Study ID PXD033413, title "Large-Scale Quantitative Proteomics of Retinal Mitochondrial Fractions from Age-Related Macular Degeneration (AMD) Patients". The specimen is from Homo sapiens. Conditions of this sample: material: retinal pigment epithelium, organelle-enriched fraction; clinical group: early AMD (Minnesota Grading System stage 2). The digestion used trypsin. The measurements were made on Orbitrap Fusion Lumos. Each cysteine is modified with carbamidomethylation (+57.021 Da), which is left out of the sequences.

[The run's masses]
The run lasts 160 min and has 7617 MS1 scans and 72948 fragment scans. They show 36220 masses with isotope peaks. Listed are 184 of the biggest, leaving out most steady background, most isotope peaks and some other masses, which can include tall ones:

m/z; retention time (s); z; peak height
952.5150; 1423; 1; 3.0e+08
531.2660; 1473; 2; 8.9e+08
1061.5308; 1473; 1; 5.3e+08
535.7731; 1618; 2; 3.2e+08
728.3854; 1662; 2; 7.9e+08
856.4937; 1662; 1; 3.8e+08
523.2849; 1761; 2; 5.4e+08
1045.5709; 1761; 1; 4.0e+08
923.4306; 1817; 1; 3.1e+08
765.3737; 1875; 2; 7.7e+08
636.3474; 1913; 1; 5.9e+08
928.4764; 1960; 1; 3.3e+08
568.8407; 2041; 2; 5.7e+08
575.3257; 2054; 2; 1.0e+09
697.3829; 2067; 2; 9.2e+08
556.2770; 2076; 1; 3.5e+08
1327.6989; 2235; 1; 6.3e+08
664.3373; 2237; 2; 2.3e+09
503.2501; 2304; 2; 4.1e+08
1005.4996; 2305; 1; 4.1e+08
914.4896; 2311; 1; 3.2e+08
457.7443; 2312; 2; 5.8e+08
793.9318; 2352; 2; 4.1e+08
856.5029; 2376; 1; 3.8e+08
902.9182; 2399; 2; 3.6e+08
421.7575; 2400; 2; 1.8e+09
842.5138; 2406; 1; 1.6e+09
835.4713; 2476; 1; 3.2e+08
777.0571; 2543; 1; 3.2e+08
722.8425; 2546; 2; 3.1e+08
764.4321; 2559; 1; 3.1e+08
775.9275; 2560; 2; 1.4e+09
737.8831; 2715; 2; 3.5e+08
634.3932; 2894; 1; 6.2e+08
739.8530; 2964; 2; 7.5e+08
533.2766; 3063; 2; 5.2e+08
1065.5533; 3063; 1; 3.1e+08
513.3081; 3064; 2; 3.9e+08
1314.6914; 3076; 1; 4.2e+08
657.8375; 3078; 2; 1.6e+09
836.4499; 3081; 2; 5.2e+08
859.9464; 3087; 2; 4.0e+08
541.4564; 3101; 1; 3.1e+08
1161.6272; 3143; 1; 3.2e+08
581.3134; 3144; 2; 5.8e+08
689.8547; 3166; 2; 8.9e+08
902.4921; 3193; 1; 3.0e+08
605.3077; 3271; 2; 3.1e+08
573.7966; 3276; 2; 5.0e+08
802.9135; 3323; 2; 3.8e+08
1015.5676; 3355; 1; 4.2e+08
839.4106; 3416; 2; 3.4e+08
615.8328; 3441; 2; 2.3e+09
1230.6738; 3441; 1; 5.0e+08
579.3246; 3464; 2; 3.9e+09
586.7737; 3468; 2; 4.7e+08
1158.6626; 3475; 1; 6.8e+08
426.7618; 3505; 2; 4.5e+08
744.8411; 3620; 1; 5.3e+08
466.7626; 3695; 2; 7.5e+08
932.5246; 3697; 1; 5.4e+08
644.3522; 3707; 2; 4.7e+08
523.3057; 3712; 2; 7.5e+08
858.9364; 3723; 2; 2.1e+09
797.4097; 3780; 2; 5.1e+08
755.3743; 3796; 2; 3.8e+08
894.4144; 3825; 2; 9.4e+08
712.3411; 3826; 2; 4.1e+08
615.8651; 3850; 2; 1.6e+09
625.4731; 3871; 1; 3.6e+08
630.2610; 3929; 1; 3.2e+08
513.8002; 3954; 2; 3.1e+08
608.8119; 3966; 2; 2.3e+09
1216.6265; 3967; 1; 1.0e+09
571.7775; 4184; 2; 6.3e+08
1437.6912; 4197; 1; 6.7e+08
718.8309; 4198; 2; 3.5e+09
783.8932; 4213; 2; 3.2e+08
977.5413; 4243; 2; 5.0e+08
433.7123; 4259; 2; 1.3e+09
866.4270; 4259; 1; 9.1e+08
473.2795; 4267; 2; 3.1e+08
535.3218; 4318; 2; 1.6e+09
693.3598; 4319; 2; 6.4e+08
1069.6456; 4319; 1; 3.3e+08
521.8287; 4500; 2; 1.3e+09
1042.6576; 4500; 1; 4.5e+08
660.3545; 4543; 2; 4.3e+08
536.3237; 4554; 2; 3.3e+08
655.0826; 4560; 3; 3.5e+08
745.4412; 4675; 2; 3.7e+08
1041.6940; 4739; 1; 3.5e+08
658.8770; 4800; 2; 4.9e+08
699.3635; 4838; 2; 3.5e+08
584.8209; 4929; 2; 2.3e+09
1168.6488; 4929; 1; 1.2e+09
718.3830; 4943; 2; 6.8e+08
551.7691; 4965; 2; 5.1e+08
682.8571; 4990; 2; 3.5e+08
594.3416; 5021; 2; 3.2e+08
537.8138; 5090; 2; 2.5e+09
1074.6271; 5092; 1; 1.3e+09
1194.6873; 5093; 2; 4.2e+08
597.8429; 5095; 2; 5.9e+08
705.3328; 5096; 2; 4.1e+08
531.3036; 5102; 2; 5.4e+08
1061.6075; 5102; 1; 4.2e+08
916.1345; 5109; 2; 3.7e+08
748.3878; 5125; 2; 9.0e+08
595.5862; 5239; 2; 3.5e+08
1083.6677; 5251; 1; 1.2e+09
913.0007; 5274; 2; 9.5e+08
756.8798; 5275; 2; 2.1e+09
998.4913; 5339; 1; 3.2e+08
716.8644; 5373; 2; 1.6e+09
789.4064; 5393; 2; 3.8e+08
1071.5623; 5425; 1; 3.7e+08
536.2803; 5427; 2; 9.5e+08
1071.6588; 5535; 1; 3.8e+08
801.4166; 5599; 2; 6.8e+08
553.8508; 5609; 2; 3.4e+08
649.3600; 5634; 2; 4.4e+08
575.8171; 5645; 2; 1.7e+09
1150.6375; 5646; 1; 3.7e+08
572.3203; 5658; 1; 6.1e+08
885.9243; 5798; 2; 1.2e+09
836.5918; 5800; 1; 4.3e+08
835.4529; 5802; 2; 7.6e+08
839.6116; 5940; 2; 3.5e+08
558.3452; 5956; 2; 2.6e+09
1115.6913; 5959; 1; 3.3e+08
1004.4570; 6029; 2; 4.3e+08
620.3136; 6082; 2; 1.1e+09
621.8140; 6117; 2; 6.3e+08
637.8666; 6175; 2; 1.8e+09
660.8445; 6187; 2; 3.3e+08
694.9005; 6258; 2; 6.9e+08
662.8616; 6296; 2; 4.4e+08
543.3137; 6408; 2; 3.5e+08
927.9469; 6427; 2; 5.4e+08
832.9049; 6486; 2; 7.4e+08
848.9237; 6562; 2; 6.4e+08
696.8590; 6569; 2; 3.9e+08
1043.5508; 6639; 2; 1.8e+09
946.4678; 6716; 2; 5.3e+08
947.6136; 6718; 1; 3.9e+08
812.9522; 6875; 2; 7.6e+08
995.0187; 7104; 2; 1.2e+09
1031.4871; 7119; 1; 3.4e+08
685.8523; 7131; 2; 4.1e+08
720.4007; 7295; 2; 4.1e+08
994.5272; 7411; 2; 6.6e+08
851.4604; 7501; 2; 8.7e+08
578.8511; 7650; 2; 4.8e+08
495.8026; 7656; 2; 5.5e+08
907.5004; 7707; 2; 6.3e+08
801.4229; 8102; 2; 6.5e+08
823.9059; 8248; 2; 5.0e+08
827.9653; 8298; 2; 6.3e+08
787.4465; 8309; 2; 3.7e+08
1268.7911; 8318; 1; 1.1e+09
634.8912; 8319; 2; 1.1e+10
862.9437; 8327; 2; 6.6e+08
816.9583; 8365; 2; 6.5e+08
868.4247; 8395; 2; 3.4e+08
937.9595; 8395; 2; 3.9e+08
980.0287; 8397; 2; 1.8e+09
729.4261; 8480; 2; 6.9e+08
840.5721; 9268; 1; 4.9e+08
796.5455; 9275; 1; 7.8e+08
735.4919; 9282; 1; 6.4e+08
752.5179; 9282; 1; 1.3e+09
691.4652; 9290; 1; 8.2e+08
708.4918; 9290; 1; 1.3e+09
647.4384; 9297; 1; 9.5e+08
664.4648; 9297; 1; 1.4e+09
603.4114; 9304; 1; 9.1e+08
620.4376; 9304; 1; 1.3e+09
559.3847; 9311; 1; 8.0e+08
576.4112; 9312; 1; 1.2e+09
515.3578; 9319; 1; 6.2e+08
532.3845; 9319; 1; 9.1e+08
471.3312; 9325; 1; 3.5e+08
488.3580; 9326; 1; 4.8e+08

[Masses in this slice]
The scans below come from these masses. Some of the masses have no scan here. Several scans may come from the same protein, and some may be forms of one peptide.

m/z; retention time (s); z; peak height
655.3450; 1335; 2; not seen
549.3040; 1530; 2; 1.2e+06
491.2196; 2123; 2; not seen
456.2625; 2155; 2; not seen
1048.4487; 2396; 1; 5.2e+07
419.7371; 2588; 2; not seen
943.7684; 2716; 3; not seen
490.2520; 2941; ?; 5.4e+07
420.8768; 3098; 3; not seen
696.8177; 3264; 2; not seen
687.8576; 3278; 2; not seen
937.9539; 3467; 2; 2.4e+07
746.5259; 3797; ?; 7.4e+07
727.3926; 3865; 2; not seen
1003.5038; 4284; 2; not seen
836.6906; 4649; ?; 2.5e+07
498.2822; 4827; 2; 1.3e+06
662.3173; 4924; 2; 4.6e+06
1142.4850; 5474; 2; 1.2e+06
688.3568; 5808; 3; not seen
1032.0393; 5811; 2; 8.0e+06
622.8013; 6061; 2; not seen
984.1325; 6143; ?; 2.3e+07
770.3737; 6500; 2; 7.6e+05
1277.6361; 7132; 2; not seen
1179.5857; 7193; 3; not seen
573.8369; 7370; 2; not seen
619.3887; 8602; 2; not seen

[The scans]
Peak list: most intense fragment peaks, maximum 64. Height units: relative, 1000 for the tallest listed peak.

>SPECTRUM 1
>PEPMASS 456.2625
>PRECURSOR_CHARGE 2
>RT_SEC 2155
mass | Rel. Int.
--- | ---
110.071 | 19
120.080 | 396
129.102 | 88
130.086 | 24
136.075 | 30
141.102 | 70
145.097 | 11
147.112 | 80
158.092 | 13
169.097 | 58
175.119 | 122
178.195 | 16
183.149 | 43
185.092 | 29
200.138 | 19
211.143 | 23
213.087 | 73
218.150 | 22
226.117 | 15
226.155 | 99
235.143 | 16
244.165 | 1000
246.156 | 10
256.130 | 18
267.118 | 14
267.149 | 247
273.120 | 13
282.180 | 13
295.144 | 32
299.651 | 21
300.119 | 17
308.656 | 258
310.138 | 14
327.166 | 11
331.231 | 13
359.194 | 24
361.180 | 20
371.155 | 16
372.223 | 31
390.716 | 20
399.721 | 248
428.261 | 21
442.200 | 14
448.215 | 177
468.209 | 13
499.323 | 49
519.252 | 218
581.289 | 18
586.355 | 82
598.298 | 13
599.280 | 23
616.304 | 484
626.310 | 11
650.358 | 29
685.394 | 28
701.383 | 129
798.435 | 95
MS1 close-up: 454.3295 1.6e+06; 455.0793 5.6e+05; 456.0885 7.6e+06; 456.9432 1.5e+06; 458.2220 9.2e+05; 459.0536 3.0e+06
Ion assignments: 147.11: y1, 218.15: y2, 331.23: y3, 499.32: y5, 586.36: y6, 701.38: y7, 798.44: y8, 399.72: y8++, 211.14: b2, 581.29: b6, 129.10: y1-H2O, 130.09: y1-NH3, 200.14: y2-H2O, 390.72: y8-H2O++, 183.15: a2
Potential peptides:
* LPDSPALAK - confident
From: Stromal interaction molecule 1 (STIM1, Q13586)
Looks chimeric with: FFPASADR, 2+, precursor 455.72. Ions: 175.12: y1, 295.14: b2, 361.18: y3, 448.22: y4, 519.25: y5, 616.30: y6

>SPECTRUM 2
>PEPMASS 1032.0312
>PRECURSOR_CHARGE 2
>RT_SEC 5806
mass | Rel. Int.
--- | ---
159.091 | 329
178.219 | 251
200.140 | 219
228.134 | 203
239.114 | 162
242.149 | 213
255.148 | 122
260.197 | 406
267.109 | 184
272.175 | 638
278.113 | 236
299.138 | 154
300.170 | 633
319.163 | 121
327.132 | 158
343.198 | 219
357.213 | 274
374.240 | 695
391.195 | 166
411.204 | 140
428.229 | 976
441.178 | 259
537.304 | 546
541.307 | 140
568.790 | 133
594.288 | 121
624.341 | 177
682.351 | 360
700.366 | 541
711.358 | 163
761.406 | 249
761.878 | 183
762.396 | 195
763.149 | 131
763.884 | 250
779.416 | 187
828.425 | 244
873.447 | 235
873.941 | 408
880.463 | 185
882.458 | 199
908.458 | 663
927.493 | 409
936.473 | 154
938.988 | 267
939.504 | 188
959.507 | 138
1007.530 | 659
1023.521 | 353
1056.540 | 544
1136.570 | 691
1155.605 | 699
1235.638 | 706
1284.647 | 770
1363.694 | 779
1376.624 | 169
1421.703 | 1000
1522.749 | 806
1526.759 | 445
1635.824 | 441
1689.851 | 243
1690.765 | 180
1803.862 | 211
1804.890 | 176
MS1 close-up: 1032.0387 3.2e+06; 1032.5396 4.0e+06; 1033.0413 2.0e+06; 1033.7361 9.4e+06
Ion assignments: 260.20: y2, 374.24: y3, 537.30: y4, 700.37: y5, 828.43: y6, 927.49: y7, 1056.54: y8, 1155.61: y9, 1284.65: y10, 1421.70: y11, 711.36: y11++, 1522.75: y12, 761.88: y12++, 1635.82: y13, 882.46: y14++, 938.99: y15++, 300.17: b2, 428.23: b3, 541.31: b4, 779.42: b6, 908.46: b7, 1007.53: b8, 1136.57: b9, 568.79: b9++, 1235.64: b10, 1363.69: b11, 682.35: b11++, 1526.76: b12, 763.88: b12++, 1803.86: b14, 357.21: y3-NH3, 873.45: y14-H2O++, 873.94: y14-NH3++, 411.20: b3-NH3, 624.34: b5-H2O, 761.41: b6-H2O, 762.40: b6-NH3, 272.18: a2, 880.46: a7, 1023.52: precursor-NH3++, 200.14: int(VQ-CO), 228.13: int(VQ), 239.11: int(TH), 242.15: int(LQ), 267.11: int(HE), 278.11: int(YN), 299.14: int(YY-CO), 327.13: int(YY), 343.20: int(QLT), 391.20: int(VQY), 441.18: int(YYN), 159.09: Imm-W
Potential peptides:
* WLQLTHEVEVQYYNIK - confident
From: Stromal interaction molecule 1 (STIM1, Q13586) (or a close relative)

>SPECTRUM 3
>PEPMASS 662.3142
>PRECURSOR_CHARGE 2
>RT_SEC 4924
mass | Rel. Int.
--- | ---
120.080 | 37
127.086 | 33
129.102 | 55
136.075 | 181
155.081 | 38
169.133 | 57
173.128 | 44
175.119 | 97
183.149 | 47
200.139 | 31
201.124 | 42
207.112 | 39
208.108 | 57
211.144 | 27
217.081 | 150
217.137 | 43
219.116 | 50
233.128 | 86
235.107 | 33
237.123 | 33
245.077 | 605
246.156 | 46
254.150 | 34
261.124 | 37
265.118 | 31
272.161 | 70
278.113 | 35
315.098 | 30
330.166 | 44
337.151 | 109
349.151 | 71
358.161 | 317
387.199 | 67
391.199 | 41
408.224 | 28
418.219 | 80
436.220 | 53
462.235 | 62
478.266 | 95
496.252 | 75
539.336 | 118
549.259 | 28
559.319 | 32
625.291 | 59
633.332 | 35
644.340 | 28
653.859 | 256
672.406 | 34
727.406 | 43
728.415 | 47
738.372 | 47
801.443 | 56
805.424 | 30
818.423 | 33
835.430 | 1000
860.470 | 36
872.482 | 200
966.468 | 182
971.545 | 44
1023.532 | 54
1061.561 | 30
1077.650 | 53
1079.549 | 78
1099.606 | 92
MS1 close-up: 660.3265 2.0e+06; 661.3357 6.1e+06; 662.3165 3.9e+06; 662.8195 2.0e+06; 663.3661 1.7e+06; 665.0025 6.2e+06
Ion assignments: 175.12: y1, 496.25: y4, 625.29: y5, 738.37: y6, 835.43: y7, 418.22: y7++, 966.47: y8, 1079.55: y9, 245.08: b2, 358.16: b3, 217.08: a2, 330.17: a3, 183.15: int(PL-CO), 207.11: int(AY-CO), 211.14: int(PL), 235.11: int(AY), 136.08: Imm-Y
Potential peptides:
* DELMPLESAYR - confident
From: Cartilage-associated protein (CRTAP, O75718)

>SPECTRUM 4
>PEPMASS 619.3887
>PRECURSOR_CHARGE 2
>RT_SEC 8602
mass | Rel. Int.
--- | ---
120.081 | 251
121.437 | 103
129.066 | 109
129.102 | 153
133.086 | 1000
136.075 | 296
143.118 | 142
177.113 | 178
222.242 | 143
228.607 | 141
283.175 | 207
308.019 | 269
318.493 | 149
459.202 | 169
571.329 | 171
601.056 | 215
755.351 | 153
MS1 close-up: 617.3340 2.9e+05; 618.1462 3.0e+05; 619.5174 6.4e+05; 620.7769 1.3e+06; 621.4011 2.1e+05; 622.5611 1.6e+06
Ion assignments: none made
Potential peptides:
* KGLVDRPLALR - possible
From: Epiplakin (EPPK1, P58107), if the peptide is right

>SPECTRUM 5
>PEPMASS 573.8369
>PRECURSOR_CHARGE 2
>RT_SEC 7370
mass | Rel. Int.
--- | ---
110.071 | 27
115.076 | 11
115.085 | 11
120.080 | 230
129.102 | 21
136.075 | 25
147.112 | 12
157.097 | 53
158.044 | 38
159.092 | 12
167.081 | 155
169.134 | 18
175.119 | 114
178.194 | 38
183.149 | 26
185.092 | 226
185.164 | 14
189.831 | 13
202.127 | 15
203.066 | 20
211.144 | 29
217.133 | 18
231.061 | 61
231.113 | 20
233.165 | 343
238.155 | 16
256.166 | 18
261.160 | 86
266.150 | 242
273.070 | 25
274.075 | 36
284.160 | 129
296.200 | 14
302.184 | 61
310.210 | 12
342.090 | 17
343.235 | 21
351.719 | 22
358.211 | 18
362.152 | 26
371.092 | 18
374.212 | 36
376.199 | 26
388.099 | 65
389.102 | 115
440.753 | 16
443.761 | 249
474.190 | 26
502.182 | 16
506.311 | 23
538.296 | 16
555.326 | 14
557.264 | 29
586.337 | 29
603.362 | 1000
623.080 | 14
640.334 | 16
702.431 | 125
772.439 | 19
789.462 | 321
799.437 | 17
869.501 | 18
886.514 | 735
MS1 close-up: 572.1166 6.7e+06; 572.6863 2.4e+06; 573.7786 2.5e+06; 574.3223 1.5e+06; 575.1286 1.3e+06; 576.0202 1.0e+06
Ion assignments: 175.12: y1, 506.31: y4, 603.36: y5, 302.18: y5++, 702.43: y6, 351.72: y6++, 789.46: y7, 886.51: y8, 443.76: y8++, 261.16: b2, 358.21: b3, 376.20: y3-NH3, 586.34: y5-NH3, 772.44: y7-NH3, 233.17: a2, 157.10: int(PS-CO), 167.08: int(PS-H2O), 183.15: int(PL-CO), 185.09: int(PS), 211.14: int(PL), 266.15: int(PSV-H2O), 284.16: int(PSV), 120.08: Imm-F
Potential peptides:
* LFPSVPLFAR - confident
From: Cytochrome P450 4V2 (CYP4V2, Q6ZWL3)

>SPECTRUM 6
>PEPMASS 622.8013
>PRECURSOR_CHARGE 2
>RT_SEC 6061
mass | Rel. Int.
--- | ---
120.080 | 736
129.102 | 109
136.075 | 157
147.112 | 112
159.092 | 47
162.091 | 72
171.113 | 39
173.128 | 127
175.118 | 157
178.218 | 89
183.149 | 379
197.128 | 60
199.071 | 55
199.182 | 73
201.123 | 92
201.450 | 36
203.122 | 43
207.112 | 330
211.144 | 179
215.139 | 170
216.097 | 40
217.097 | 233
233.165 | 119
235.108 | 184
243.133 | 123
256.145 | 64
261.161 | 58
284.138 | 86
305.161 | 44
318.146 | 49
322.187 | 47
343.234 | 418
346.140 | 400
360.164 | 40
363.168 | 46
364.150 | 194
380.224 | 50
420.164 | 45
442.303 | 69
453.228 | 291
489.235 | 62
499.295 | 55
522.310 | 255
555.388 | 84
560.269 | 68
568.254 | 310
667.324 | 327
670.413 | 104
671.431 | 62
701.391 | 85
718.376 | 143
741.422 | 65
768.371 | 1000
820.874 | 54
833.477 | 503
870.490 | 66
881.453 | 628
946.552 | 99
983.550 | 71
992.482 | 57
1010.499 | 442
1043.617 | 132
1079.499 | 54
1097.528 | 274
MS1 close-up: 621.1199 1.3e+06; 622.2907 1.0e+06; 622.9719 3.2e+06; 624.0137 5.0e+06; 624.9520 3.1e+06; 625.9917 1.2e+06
Ion assignments: 175.12: y1, 322.19: y2, 453.23: y3, 568.25: y4, 667.32: y5, 768.37: y6, 881.45: y7, 1010.50: y8, 1097.53: y9, 235.11: b2, 364.15: b3, 305.16: y2-NH3, 992.48: y8-H2O, 217.10: b2-H2O, 346.14: b3-H2O, 560.27: b5-H2O, 207.11: a2, 173.13: int(TV-CO), 197.13: int(LT-H2O), 201.12: int(TV), 215.14: int(LT), 243.13: int(EL), 120.08: Imm-F
Potential peptides:
* FSELTVDMFR - confident
From: Protein SCAI (SCAI, Q8N9R8)

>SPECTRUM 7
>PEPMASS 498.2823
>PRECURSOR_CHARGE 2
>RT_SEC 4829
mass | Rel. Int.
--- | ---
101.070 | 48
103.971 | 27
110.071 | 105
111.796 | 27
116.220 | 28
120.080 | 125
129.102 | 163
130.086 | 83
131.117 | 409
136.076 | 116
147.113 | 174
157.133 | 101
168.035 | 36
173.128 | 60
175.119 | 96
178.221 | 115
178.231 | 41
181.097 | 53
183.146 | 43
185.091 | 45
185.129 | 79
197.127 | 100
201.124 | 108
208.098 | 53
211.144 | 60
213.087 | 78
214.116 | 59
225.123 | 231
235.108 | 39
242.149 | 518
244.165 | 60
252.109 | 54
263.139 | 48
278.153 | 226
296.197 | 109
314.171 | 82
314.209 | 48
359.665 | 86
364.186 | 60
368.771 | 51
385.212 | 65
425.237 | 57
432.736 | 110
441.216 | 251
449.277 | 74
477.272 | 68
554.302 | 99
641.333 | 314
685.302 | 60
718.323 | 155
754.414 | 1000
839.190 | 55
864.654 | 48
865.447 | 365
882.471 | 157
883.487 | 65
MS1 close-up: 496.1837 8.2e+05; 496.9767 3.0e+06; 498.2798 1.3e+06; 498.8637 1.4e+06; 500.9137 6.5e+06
Ion assignments: 147.11: y1, 278.15: y2, 441.22: y3, 554.30: y4, 641.33: y5, 754.41: y6, 882.47: y7, 242.15: b2, 129.10: y1-H2O, 130.09: y1-NH3, 865.45: y7-NH3, 432.74: y7-H2O++, 225.12: b2-NH3, 425.24: b4-NH3, 173.13: int(LS-CO), 201.12: int(LS), 296.20: int(LSL-H2O), 314.21: int(LSL), 364.19: int(SLY), 477.27: int(LSLY), 101.07: Imm-Q, 136.08: Imm-Y
Potential peptides:
* LQLSLYMK - confident
From: Scavenger receptor class B member 1 (SCARB1, Q8WTV0)

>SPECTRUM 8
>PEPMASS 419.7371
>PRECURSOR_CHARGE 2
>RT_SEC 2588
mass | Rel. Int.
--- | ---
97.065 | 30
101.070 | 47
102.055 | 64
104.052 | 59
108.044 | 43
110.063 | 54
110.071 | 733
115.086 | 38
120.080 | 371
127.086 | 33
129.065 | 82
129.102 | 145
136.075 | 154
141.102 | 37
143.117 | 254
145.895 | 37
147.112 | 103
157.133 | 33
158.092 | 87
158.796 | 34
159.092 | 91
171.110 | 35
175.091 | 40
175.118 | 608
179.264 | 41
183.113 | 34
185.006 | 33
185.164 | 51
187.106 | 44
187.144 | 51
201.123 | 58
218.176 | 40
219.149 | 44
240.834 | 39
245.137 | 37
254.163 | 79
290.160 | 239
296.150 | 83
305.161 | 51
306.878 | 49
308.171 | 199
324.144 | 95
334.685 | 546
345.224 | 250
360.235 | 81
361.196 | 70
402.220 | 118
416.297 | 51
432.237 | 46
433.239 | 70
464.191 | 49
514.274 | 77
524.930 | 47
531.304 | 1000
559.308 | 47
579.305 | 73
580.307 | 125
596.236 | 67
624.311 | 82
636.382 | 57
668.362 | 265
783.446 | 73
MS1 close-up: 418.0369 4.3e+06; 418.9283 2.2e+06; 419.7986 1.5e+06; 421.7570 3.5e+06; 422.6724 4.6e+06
Ion assignments: 175.12: y1, 345.22: y3, 531.30: y4, 668.36: y5, 334.69: y5++, 171.11: b2, 308.17: b3, 158.09: y1-NH3, 514.27: y4-NH3, 290.16: b3-H2O, 143.12: a2, 296.15: int(HW-CO), 324.14: int(HW), 110.07: Imm-H, 159.09: Imm-W
Potential peptides:
* GLHWGLR - probable
From: TLC domain-containing protein 2 (TLCD2, A6NGC4)

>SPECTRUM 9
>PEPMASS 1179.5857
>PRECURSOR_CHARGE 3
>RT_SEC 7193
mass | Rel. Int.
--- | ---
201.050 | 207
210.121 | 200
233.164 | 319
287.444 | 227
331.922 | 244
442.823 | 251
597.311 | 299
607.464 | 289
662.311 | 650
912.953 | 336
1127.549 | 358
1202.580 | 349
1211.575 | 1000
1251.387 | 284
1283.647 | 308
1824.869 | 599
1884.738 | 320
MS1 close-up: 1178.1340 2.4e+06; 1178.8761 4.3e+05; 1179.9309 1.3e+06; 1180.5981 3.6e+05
Ion assignments: 662.31: y6, 1127.55: y10, 1283.65: y12, 1824.87: y17, 912.95: y17++, 1211.58: y24++, 1202.58: y24-H2O++, 233.16: a2
Potential peptides:
* LFLGDQTINLPTSGPGTPDSIEGVSQHLSPESSR - possible
From: Bridge-like lipid transfer protein family member 1 (BLTP1, Q2LD37), if the peptide is right

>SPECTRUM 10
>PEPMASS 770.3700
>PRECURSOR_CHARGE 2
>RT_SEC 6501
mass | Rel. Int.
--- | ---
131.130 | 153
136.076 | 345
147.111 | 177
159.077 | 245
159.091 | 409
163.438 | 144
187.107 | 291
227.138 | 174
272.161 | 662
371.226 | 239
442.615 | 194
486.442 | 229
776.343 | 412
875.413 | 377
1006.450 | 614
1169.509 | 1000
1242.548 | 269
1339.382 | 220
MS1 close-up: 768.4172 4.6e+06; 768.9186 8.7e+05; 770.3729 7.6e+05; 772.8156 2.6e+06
Ion assignments: 147.11: y1, 776.34: y7, 875.41: y8, 1006.45: y9, 1169.51: y10, 159.08: b2, 272.16: b3, 371.23: b4, 136.08: Imm-Y
Potential peptides:
* SAIVYMVDAADQEK - confident
From: ADP-ribosylation factor-like protein 8A (ARL8A, Q96BM9)

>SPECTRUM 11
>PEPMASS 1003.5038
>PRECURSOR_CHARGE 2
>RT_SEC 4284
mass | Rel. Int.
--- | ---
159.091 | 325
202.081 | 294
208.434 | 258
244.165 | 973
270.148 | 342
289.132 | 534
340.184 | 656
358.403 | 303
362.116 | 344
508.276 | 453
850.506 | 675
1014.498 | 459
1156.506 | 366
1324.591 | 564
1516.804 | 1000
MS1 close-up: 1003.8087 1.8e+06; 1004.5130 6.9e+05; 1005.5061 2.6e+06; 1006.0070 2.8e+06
Ion assignments: 244.17: y2, 850.51: y8, 1516.80: y14, 202.08: b2, 362.12: b3, 1156.51: b10, 1324.59: b12, 289.13: int(CK), 340.18: int(PLE), 508.28: int(PAPLE)
Potential peptides:
* SNCKPSTFAYPAPLEVPK - probable
From: 26S proteasome non-ATPase regulatory subunit 1 (PSMD1, Q99460)

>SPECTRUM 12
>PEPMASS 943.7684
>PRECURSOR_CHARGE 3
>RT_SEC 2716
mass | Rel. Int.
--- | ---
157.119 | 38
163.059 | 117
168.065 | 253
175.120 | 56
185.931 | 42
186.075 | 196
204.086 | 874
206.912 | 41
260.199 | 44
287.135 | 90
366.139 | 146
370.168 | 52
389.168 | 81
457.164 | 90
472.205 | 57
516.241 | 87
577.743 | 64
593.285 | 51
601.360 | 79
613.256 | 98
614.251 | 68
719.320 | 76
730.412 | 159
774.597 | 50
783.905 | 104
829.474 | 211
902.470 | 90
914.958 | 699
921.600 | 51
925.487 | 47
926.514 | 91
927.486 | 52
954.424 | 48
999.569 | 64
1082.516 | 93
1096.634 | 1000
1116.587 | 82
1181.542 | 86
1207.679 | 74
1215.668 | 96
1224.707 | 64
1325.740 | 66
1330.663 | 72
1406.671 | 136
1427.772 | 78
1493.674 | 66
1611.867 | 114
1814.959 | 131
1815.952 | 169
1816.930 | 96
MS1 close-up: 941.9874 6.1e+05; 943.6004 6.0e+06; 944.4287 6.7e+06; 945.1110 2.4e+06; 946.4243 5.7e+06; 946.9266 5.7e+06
Ion assignments: 260.20: y2, 601.36: y6, 730.41: y7, 829.47: y8, 999.57: y10, 1096.63: y11, 1224.71: y12, 1325.74: y13, 287.14: b3, 516.24: b5, 1207.68: y12-NH3, 370.17: b4-H2O, 168.07: ox HexNAc-2H2O, 186.08: ox HexNAc-H2O, 204.09: ox HexNAc, 366.14: ox HexHexNAc, 1611.87: Y0, 1814.96: Y1, 1815.95: Y1 M+1
Potential peptides:
* AN[Glycan:HexNAc2Hex5]TTQPGIVEGGQVLK picked at isotope +1 - probable
From: Integrin alpha-V (ITGAV, P06756)

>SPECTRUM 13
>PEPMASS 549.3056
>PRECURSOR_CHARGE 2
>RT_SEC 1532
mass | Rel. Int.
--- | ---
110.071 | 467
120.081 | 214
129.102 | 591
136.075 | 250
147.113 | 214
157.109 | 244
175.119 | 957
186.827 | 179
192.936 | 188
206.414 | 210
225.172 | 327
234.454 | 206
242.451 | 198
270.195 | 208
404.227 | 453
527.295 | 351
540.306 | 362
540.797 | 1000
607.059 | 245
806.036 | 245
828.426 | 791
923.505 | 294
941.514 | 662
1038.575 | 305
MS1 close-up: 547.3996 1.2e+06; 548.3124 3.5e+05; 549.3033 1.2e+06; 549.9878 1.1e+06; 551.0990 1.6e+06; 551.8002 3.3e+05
Ion assignments: 175.12: y1, 404.23: y4, 828.43: y8, 941.51: y9, 270.20: b2, 923.51: b9, 157.11: y1-H2O, 540.31: precursor-H2O++, 540.80: precursor-NH3++
Potential peptides:
* RLPTPESAAR - probable
From: TLC domain-containing protein 2 (TLCD2, A6NGC4)

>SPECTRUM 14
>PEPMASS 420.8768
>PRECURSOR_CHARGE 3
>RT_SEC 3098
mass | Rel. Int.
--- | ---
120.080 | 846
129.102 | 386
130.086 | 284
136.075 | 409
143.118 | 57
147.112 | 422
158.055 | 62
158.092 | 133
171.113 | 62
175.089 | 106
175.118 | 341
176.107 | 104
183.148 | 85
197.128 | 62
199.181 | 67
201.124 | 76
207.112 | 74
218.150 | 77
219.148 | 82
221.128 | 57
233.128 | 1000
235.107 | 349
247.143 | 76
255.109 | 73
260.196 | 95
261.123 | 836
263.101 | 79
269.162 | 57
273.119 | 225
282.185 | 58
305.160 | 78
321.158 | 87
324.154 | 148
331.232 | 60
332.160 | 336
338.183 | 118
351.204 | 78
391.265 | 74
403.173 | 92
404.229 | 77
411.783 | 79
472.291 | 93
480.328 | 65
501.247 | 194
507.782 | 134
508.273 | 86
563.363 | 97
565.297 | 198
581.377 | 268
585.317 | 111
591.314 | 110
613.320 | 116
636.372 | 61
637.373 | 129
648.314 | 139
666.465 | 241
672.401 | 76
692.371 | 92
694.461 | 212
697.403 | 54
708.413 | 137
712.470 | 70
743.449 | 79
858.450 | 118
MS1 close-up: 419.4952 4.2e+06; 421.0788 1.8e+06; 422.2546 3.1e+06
Ion assignments: 175.12: y1, 338.18: y2, 501.25: y3, 648.31: y4, 858.45: y6, 507.78: y7++, 565.30: y8++, 403.17: b3, 613.32: b5, 158.09: y1-NH3, 321.16: y2-NH3, 585.32: a5, 120.08: Imm-F, 136.08: Imm-Y
Potential peptides:
* MDRPIFYYR - confident
From: N-acetylgalactosamine-6-sulfatase (GALNS, P34059)

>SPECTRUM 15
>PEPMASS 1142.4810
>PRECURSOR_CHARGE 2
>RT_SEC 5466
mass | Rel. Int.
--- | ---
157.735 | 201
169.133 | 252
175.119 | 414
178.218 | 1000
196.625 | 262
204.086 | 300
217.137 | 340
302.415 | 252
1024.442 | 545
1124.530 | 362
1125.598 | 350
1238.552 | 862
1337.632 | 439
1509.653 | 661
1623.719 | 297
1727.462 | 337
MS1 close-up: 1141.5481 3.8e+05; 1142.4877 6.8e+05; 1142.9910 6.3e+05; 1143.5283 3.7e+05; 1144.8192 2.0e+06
Ion assignments: 175.12: y1, 1024.44: y8, 1238.55: y10, 1337.63: y11, 1509.65: y13, 1623.72: y14, 217.14: a2
Potential peptides:
* LMDDDANGDVDVEESDEFLR - probable
From: Stromal interaction molecule 1 (STIM1, Q13586)

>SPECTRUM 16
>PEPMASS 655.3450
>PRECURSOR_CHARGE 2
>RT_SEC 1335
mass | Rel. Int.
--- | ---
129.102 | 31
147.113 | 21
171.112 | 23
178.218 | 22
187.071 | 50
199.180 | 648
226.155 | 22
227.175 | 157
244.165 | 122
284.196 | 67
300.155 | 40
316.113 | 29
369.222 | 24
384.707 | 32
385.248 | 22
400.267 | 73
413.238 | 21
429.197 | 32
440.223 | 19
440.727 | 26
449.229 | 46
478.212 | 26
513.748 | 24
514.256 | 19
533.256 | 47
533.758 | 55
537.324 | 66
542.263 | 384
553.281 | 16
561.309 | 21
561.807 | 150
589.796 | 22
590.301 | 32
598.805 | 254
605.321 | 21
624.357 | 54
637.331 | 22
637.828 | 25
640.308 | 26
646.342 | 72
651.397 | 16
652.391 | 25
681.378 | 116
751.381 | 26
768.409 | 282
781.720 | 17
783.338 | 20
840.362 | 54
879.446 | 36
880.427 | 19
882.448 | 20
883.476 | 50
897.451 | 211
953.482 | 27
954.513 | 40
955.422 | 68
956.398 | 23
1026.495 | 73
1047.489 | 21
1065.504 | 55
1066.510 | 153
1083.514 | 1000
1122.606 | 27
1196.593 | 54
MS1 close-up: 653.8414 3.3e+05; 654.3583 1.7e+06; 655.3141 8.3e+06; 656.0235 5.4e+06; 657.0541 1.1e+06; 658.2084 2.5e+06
Ion assignments: 147.11: y1, 244.17: y2, 400.27: y3, 537.32: y4, 624.36: y5, 681.38: y6, 768.41: y7, 384.71: y7++, 897.45: y8, 449.23: y8++, 1026.50: y9, 513.75: y9++, 1083.51: y10, 542.26: y10++, 1196.59: y11, 598.81: y11++, 227.18: b2, 284.20: b3, 413.24: b4, 129.10: y1-H2O, 226.16: y2-H2O, 751.38: y7-NH3, 879.45: y8-H2O, 880.43: y8-NH3, 440.22: y8-H2O++, 1065.50: y10-H2O, 533.26: y10-H2O++, 589.80: y11-H2O++, 199.18: a2, 646.34: precursor-H2O++, 171.11: int(IG), 187.07: int(GE), 300.16: int(IGE), 316.11: int(GEE), 429.20: int(IGEE), 533.76: y10-H2O++ M+1
Potential peptides:
* IIGEESGSHRPK - confident
From: Testis-expressed protein 2 (TEX2, Q8IWB9)

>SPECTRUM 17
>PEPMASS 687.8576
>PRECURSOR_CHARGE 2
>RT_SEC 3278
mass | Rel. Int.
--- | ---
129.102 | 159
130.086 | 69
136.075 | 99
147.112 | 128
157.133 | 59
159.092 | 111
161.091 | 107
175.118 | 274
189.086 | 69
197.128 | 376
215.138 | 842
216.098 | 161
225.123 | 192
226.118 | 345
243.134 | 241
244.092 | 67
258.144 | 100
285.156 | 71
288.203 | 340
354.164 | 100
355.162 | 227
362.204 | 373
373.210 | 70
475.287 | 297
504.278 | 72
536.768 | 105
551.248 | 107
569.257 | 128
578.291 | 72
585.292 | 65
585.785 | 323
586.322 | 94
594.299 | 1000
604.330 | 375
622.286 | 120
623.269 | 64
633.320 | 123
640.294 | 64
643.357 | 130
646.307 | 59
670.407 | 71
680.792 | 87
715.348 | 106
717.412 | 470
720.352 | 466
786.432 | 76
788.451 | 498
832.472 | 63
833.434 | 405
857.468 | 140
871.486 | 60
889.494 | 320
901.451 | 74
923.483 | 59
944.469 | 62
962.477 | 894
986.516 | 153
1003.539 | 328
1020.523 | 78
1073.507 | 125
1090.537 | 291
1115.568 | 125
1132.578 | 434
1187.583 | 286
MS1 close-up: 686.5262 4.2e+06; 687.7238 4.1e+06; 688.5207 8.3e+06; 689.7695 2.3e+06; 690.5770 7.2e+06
Ion assignments: 147.11: y1, 362.20: y3, 475.29: y4, 604.33: y5, 717.41: y6, 788.45: y7, 889.49: y8, 1003.54: y9, 1132.58: y10, 243.13: b2, 129.10: y1-H2O, 130.09: y1-NH3, 258.14: y2-NH3, 586.32: y5-H2O, 871.49: y8-H2O, 986.52: y9-NH3, 1115.57: y10-NH3, 225.12: b2-H2O, 354.16: b3-H2O, 569.26: b5-H2O, 640.29: b6-H2O, 215.14: a2, 216.10: int(NT), 244.09: int(EN)
Potential peptides:
* ELENTALELSQK - confident
From: Golgin subfamily A member 4 (GOLGA4, Q13439)

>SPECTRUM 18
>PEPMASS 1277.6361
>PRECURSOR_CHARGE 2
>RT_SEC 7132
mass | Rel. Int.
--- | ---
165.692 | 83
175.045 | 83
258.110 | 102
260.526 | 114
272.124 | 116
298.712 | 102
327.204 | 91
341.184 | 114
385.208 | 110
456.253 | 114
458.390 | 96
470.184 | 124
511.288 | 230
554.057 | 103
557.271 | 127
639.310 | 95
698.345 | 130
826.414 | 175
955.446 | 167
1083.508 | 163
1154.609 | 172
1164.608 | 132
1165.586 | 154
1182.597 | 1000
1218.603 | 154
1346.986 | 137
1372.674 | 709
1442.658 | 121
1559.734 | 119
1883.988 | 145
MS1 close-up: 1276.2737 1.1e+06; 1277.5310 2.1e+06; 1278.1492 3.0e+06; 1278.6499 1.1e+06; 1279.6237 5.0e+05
Ion assignments: 1218.60: y11, 1372.67: y13, 272.12: b3, 385.21: b4, 1182.60: b12, 1154.61: a12, 258.11: int(QE), 327.20: int(AALA), 341.18: int(PDK), 511.29: int(PDKGL)
Potential peptides:
* EAALASEPDKGLPGPEGFLQEQSAI - possible
From: Transmembrane protein 98 (TMEM98, Q9Y2Y6), if the peptide is right

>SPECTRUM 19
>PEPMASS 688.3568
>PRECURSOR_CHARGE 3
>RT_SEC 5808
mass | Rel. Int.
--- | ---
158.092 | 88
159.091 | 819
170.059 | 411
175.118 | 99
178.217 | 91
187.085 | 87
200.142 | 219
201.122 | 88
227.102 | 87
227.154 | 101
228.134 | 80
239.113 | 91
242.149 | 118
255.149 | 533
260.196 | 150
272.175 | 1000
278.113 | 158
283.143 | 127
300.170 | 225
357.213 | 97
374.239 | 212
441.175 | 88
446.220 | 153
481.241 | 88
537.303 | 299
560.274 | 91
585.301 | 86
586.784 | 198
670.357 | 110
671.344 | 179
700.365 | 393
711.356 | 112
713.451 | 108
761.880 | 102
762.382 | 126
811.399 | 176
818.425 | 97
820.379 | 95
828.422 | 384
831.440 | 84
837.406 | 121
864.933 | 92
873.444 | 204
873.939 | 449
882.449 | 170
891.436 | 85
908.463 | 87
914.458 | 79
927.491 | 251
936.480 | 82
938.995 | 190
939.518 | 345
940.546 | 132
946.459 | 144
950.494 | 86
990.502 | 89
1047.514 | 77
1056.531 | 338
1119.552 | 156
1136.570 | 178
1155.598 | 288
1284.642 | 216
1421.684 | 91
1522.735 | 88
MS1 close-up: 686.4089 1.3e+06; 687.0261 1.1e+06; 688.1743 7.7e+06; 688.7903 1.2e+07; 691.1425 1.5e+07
The same neutral mass as scan 2, at another charge and at about the same time. The peaks in common include scan 2's y7, y8, y9, y10, y11++, y12++, y14++ and y15++.
Ion assignments: 260.20: y2, 374.24: y3, 537.30: y4, 700.37: y5, 828.42: y6, 927.49: y7, 1056.53: y8, 1155.60: y9, 1284.64: y10, 711.36: y11++, 761.88: y12++, 818.43: y13++, 882.45: y14++, 939.00: y15++, 300.17: b2, 908.46: b7, 1136.57: b9, 357.21: y3-NH3, 811.40: y6-NH3, 873.44: y14-H2O++, 873.94: y14-NH3++, 891.44: b7-NH3, 446.22: b7-NH3++, 990.50: b8-NH3, 1119.55: b9-NH3, 560.27: b9-NH3++, 272.18: a2, 228.13: int(VQ), 239.11: int(TH), 242.15: int(LQ), 278.11: int(YN), 441.18: int(YYN), 481.24: int(LTHE), 159.09: Imm-W, 762.38: y12++ M+1
Potential peptides:
* WLQLTHEVEVQYYNIK - confident
From: Stromal interaction molecule 1 (STIM1, Q13586) (or a close relative)

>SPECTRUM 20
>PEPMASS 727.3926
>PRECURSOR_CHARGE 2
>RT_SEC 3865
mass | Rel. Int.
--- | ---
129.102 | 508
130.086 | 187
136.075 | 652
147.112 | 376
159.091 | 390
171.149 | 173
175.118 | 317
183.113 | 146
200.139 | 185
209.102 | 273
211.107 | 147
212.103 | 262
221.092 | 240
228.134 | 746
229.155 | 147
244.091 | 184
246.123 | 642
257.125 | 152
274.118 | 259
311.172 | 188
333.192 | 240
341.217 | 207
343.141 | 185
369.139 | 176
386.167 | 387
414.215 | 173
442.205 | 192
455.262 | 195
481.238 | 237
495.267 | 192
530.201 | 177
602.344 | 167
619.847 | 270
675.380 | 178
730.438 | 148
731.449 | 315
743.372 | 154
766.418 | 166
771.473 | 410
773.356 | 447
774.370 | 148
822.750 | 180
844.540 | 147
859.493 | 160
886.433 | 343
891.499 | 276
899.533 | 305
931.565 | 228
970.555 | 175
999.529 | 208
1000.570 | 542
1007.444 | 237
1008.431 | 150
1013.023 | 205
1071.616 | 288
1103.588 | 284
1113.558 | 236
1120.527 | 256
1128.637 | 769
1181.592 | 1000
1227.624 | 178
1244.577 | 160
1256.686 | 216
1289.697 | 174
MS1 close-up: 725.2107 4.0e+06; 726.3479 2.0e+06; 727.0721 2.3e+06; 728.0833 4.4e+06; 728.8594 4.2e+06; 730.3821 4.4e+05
Ion assignments: 147.11: y1, 495.27: y4, 773.36: y6, 886.43: y7, 999.53: y8, 1113.56: y9, 228.13: b2, 341.22: b3, 455.26: b4, 129.10: y1-H2O, 130.09: y1-NH3, 211.11: b2-NH3, 200.14: a2, 530.20: int(YDHN), 136.08: Imm-Y
Potential peptides:
* INLNLIYDHNPK - confident
From: Elongator complex protein 1 (ELP1, O95163)
Looks chimeric with: VVQGATQGDVLVLR, 2+, precursor 727.92. Ions: 175.12: y1, 771.47: y7, 899.53: y8, 1000.57: y9, 1071.62: y10, 1128.64: y11, 1256.69: y12

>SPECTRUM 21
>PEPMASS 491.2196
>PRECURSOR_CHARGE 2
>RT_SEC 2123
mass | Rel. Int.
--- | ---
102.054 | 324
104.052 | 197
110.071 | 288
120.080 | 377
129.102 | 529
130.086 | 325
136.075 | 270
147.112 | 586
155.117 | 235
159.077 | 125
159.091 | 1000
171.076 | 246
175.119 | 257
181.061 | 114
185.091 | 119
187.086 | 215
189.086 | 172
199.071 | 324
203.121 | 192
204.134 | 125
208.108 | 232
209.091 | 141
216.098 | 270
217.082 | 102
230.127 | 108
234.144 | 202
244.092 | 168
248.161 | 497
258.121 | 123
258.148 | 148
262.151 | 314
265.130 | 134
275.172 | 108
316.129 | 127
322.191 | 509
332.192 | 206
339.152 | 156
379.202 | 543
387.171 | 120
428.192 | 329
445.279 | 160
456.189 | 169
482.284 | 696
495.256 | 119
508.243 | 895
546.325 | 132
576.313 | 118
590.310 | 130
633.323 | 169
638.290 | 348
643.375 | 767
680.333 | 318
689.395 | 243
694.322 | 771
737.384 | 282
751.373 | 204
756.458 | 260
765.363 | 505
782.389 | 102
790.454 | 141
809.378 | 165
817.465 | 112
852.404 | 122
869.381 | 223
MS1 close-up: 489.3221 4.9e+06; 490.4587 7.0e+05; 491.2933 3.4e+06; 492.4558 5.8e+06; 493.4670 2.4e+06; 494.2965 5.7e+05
Ion assignments: 147.11: y1, 248.16: y2, 379.20: y3, 508.24: y4, 694.32: y5, 765.36: y6, 217.08: b2, 129.10: y1-H2O, 130.09: y1-NH3, 339.15: y5-NH3++, 199.07: b2-H2O, 456.19: b4-H2O, 102.05: a1, 189.09: a2, 104.05: Imm-M, 159.09: Imm-W
Potential peptides:
* ESAWEMTK - confident
From: H(+)/Cl(-) exchange transporter 3 (CLCN3, P51790)

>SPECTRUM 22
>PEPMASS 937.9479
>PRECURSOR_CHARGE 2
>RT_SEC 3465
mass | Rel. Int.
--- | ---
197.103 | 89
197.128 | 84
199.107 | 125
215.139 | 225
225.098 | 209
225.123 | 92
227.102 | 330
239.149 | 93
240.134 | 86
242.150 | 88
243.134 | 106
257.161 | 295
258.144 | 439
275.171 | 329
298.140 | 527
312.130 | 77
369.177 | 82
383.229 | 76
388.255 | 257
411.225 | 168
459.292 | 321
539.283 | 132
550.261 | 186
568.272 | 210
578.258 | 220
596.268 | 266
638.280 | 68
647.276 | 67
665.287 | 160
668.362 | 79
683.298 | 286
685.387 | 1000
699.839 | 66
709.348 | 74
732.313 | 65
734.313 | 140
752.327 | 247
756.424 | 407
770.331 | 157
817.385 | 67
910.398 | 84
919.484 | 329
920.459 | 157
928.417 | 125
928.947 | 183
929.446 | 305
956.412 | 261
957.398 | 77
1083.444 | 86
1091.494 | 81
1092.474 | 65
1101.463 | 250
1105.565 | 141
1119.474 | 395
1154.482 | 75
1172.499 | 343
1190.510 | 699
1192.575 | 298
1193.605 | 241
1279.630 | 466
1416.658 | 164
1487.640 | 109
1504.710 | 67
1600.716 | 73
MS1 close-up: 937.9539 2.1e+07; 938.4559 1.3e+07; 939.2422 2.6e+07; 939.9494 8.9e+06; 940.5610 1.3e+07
Ion assignments: 275.17: y2, 388.26: y3, 459.29: y4, 685.39: y6, 756.42: y7, 919.48: y8, 1105.57: y9, 1279.63: y11, 243.13: b2, 596.27: b5, 683.30: b6, 770.33: b7, 956.41: b8, 1119.47: b9, 1190.51: b10, 1487.64: b13, 1600.72: b14, 257.16: y2-H2O, 258.14: y2-NH3, 668.36: y6-NH3, 699.84: y12-H2O++, 225.12: b2-H2O, 578.26: b5-H2O, 665.29: b6-H2O, 752.33: b7-H2O, 1101.46: b9-H2O, 1172.50: b10-H2O, 215.14: a2, 568.27: a5, 928.42: a8, 928.95: precursor-H2O++, 197.10: int(SH-CO), 199.11: int(PE-CO), 225.10: int(SH), 227.10: int(PE), 242.15: int(LQ), 298.14: int(APE), 312.13: int(SHS), 369.18: int(APEA), 411.23: int(PEAL), 539.28: int(PEALQ), 929.45: precursor-H2O++ M+1
Potential peptides:
* ELESHSSWYAPEALQK - confident
From: Stromal interaction molecule 1 (STIM1, Q13586)

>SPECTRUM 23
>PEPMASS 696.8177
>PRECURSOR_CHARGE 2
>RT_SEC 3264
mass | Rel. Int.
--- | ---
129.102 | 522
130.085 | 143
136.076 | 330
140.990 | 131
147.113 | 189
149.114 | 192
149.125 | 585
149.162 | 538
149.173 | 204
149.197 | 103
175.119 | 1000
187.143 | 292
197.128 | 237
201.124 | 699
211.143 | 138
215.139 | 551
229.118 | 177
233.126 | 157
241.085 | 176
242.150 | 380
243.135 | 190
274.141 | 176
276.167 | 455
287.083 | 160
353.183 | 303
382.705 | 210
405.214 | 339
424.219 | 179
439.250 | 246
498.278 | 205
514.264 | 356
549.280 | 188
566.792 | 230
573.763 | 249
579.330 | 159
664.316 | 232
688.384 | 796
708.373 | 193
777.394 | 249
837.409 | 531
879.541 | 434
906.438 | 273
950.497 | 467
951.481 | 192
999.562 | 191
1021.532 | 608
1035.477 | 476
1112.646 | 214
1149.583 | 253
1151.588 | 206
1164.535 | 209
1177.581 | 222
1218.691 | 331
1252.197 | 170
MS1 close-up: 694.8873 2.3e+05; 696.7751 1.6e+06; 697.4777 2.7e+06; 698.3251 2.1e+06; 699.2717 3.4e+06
Ion assignments: 175.12: y1, 549.28: y4, 664.32: y5, 777.39: y6, 906.44: y7, 1035.48: y8, 1164.54: y9, 229.12: b2, 573.76: y9-H2O++, 201.12: a2
Potential peptides:
* DLEEELDMKDR - confident
From: Unconventional myosin-Vc (MYO5C, Q9NQX4)

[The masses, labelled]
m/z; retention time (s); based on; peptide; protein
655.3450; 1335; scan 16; IIGEESGSHRPK; TEX2
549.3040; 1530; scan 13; RLPTPESAAR; TLCD2
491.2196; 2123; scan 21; ESAWEMTK; CLCN3
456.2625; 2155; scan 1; LPDSPALAK; STIM1
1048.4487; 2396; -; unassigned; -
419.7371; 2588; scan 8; GLHWGLR; TLCD2
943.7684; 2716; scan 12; AN[Glycan:HexNAc2Hex5]TTQPGIVEGGQVLK picked at isotope +1; ITGAV
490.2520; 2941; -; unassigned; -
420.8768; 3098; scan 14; MDRPIFYYR; GALNS
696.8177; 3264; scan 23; DLEEELDMKDR; MYO5C
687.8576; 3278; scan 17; ELENTALELSQK; GOLGA4
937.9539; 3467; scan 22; ELESHSSWYAPEALQK; STIM1
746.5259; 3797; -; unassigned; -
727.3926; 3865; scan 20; INLNLIYDHNPK; ELP1
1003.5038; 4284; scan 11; SNCKPSTFAYPAPLEVPK; PSMD1
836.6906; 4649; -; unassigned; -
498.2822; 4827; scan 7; LQLSLYMK; SCARB1
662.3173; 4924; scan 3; DELMPLESAYR; CRTAP
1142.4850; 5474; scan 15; LMDDDANGDVDVEESDEFLR; STIM1
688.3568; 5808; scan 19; WLQLTHEVEVQYYNIK; STIM1 (or a close relative)
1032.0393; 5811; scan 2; WLQLTHEVEVQYYNIK; STIM1 (or a close relative)
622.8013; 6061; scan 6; FSELTVDMFR; SCAI
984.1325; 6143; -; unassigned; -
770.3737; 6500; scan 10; SAIVYMVDAADQEK; ARL8A
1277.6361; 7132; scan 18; EAALASEPDKGLPGPEGFLQEQSAI (uncertain); TMEM98, if the peptide is right
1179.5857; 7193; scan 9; LFLGDQTINLPTSGPGTPDSIEGVSQHLSPESSR (uncertain); BLTP1, if the peptide is right
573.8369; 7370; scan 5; LFPSVPLFAR; CYP4V2
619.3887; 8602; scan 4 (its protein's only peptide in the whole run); KGLVDRPLALR (uncertain); EPPK1, if the peptide is right (rests on one peptide)

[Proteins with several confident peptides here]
- Scans 1, 2, 15, 19 and 22: 4 peptides of Stromal interaction molecule 1 (STIM1, Q13586). These scans cover residues 74-93, 334-365 and 572-580 of its 685 residues. 1 of the peptides could also come from a close relative.
- Scans 8 and 13: 2 peptides of TLC domain-containing protein 2 (TLCD2, A6NGC4). These scans cover residues 18-34 of its 264 residues.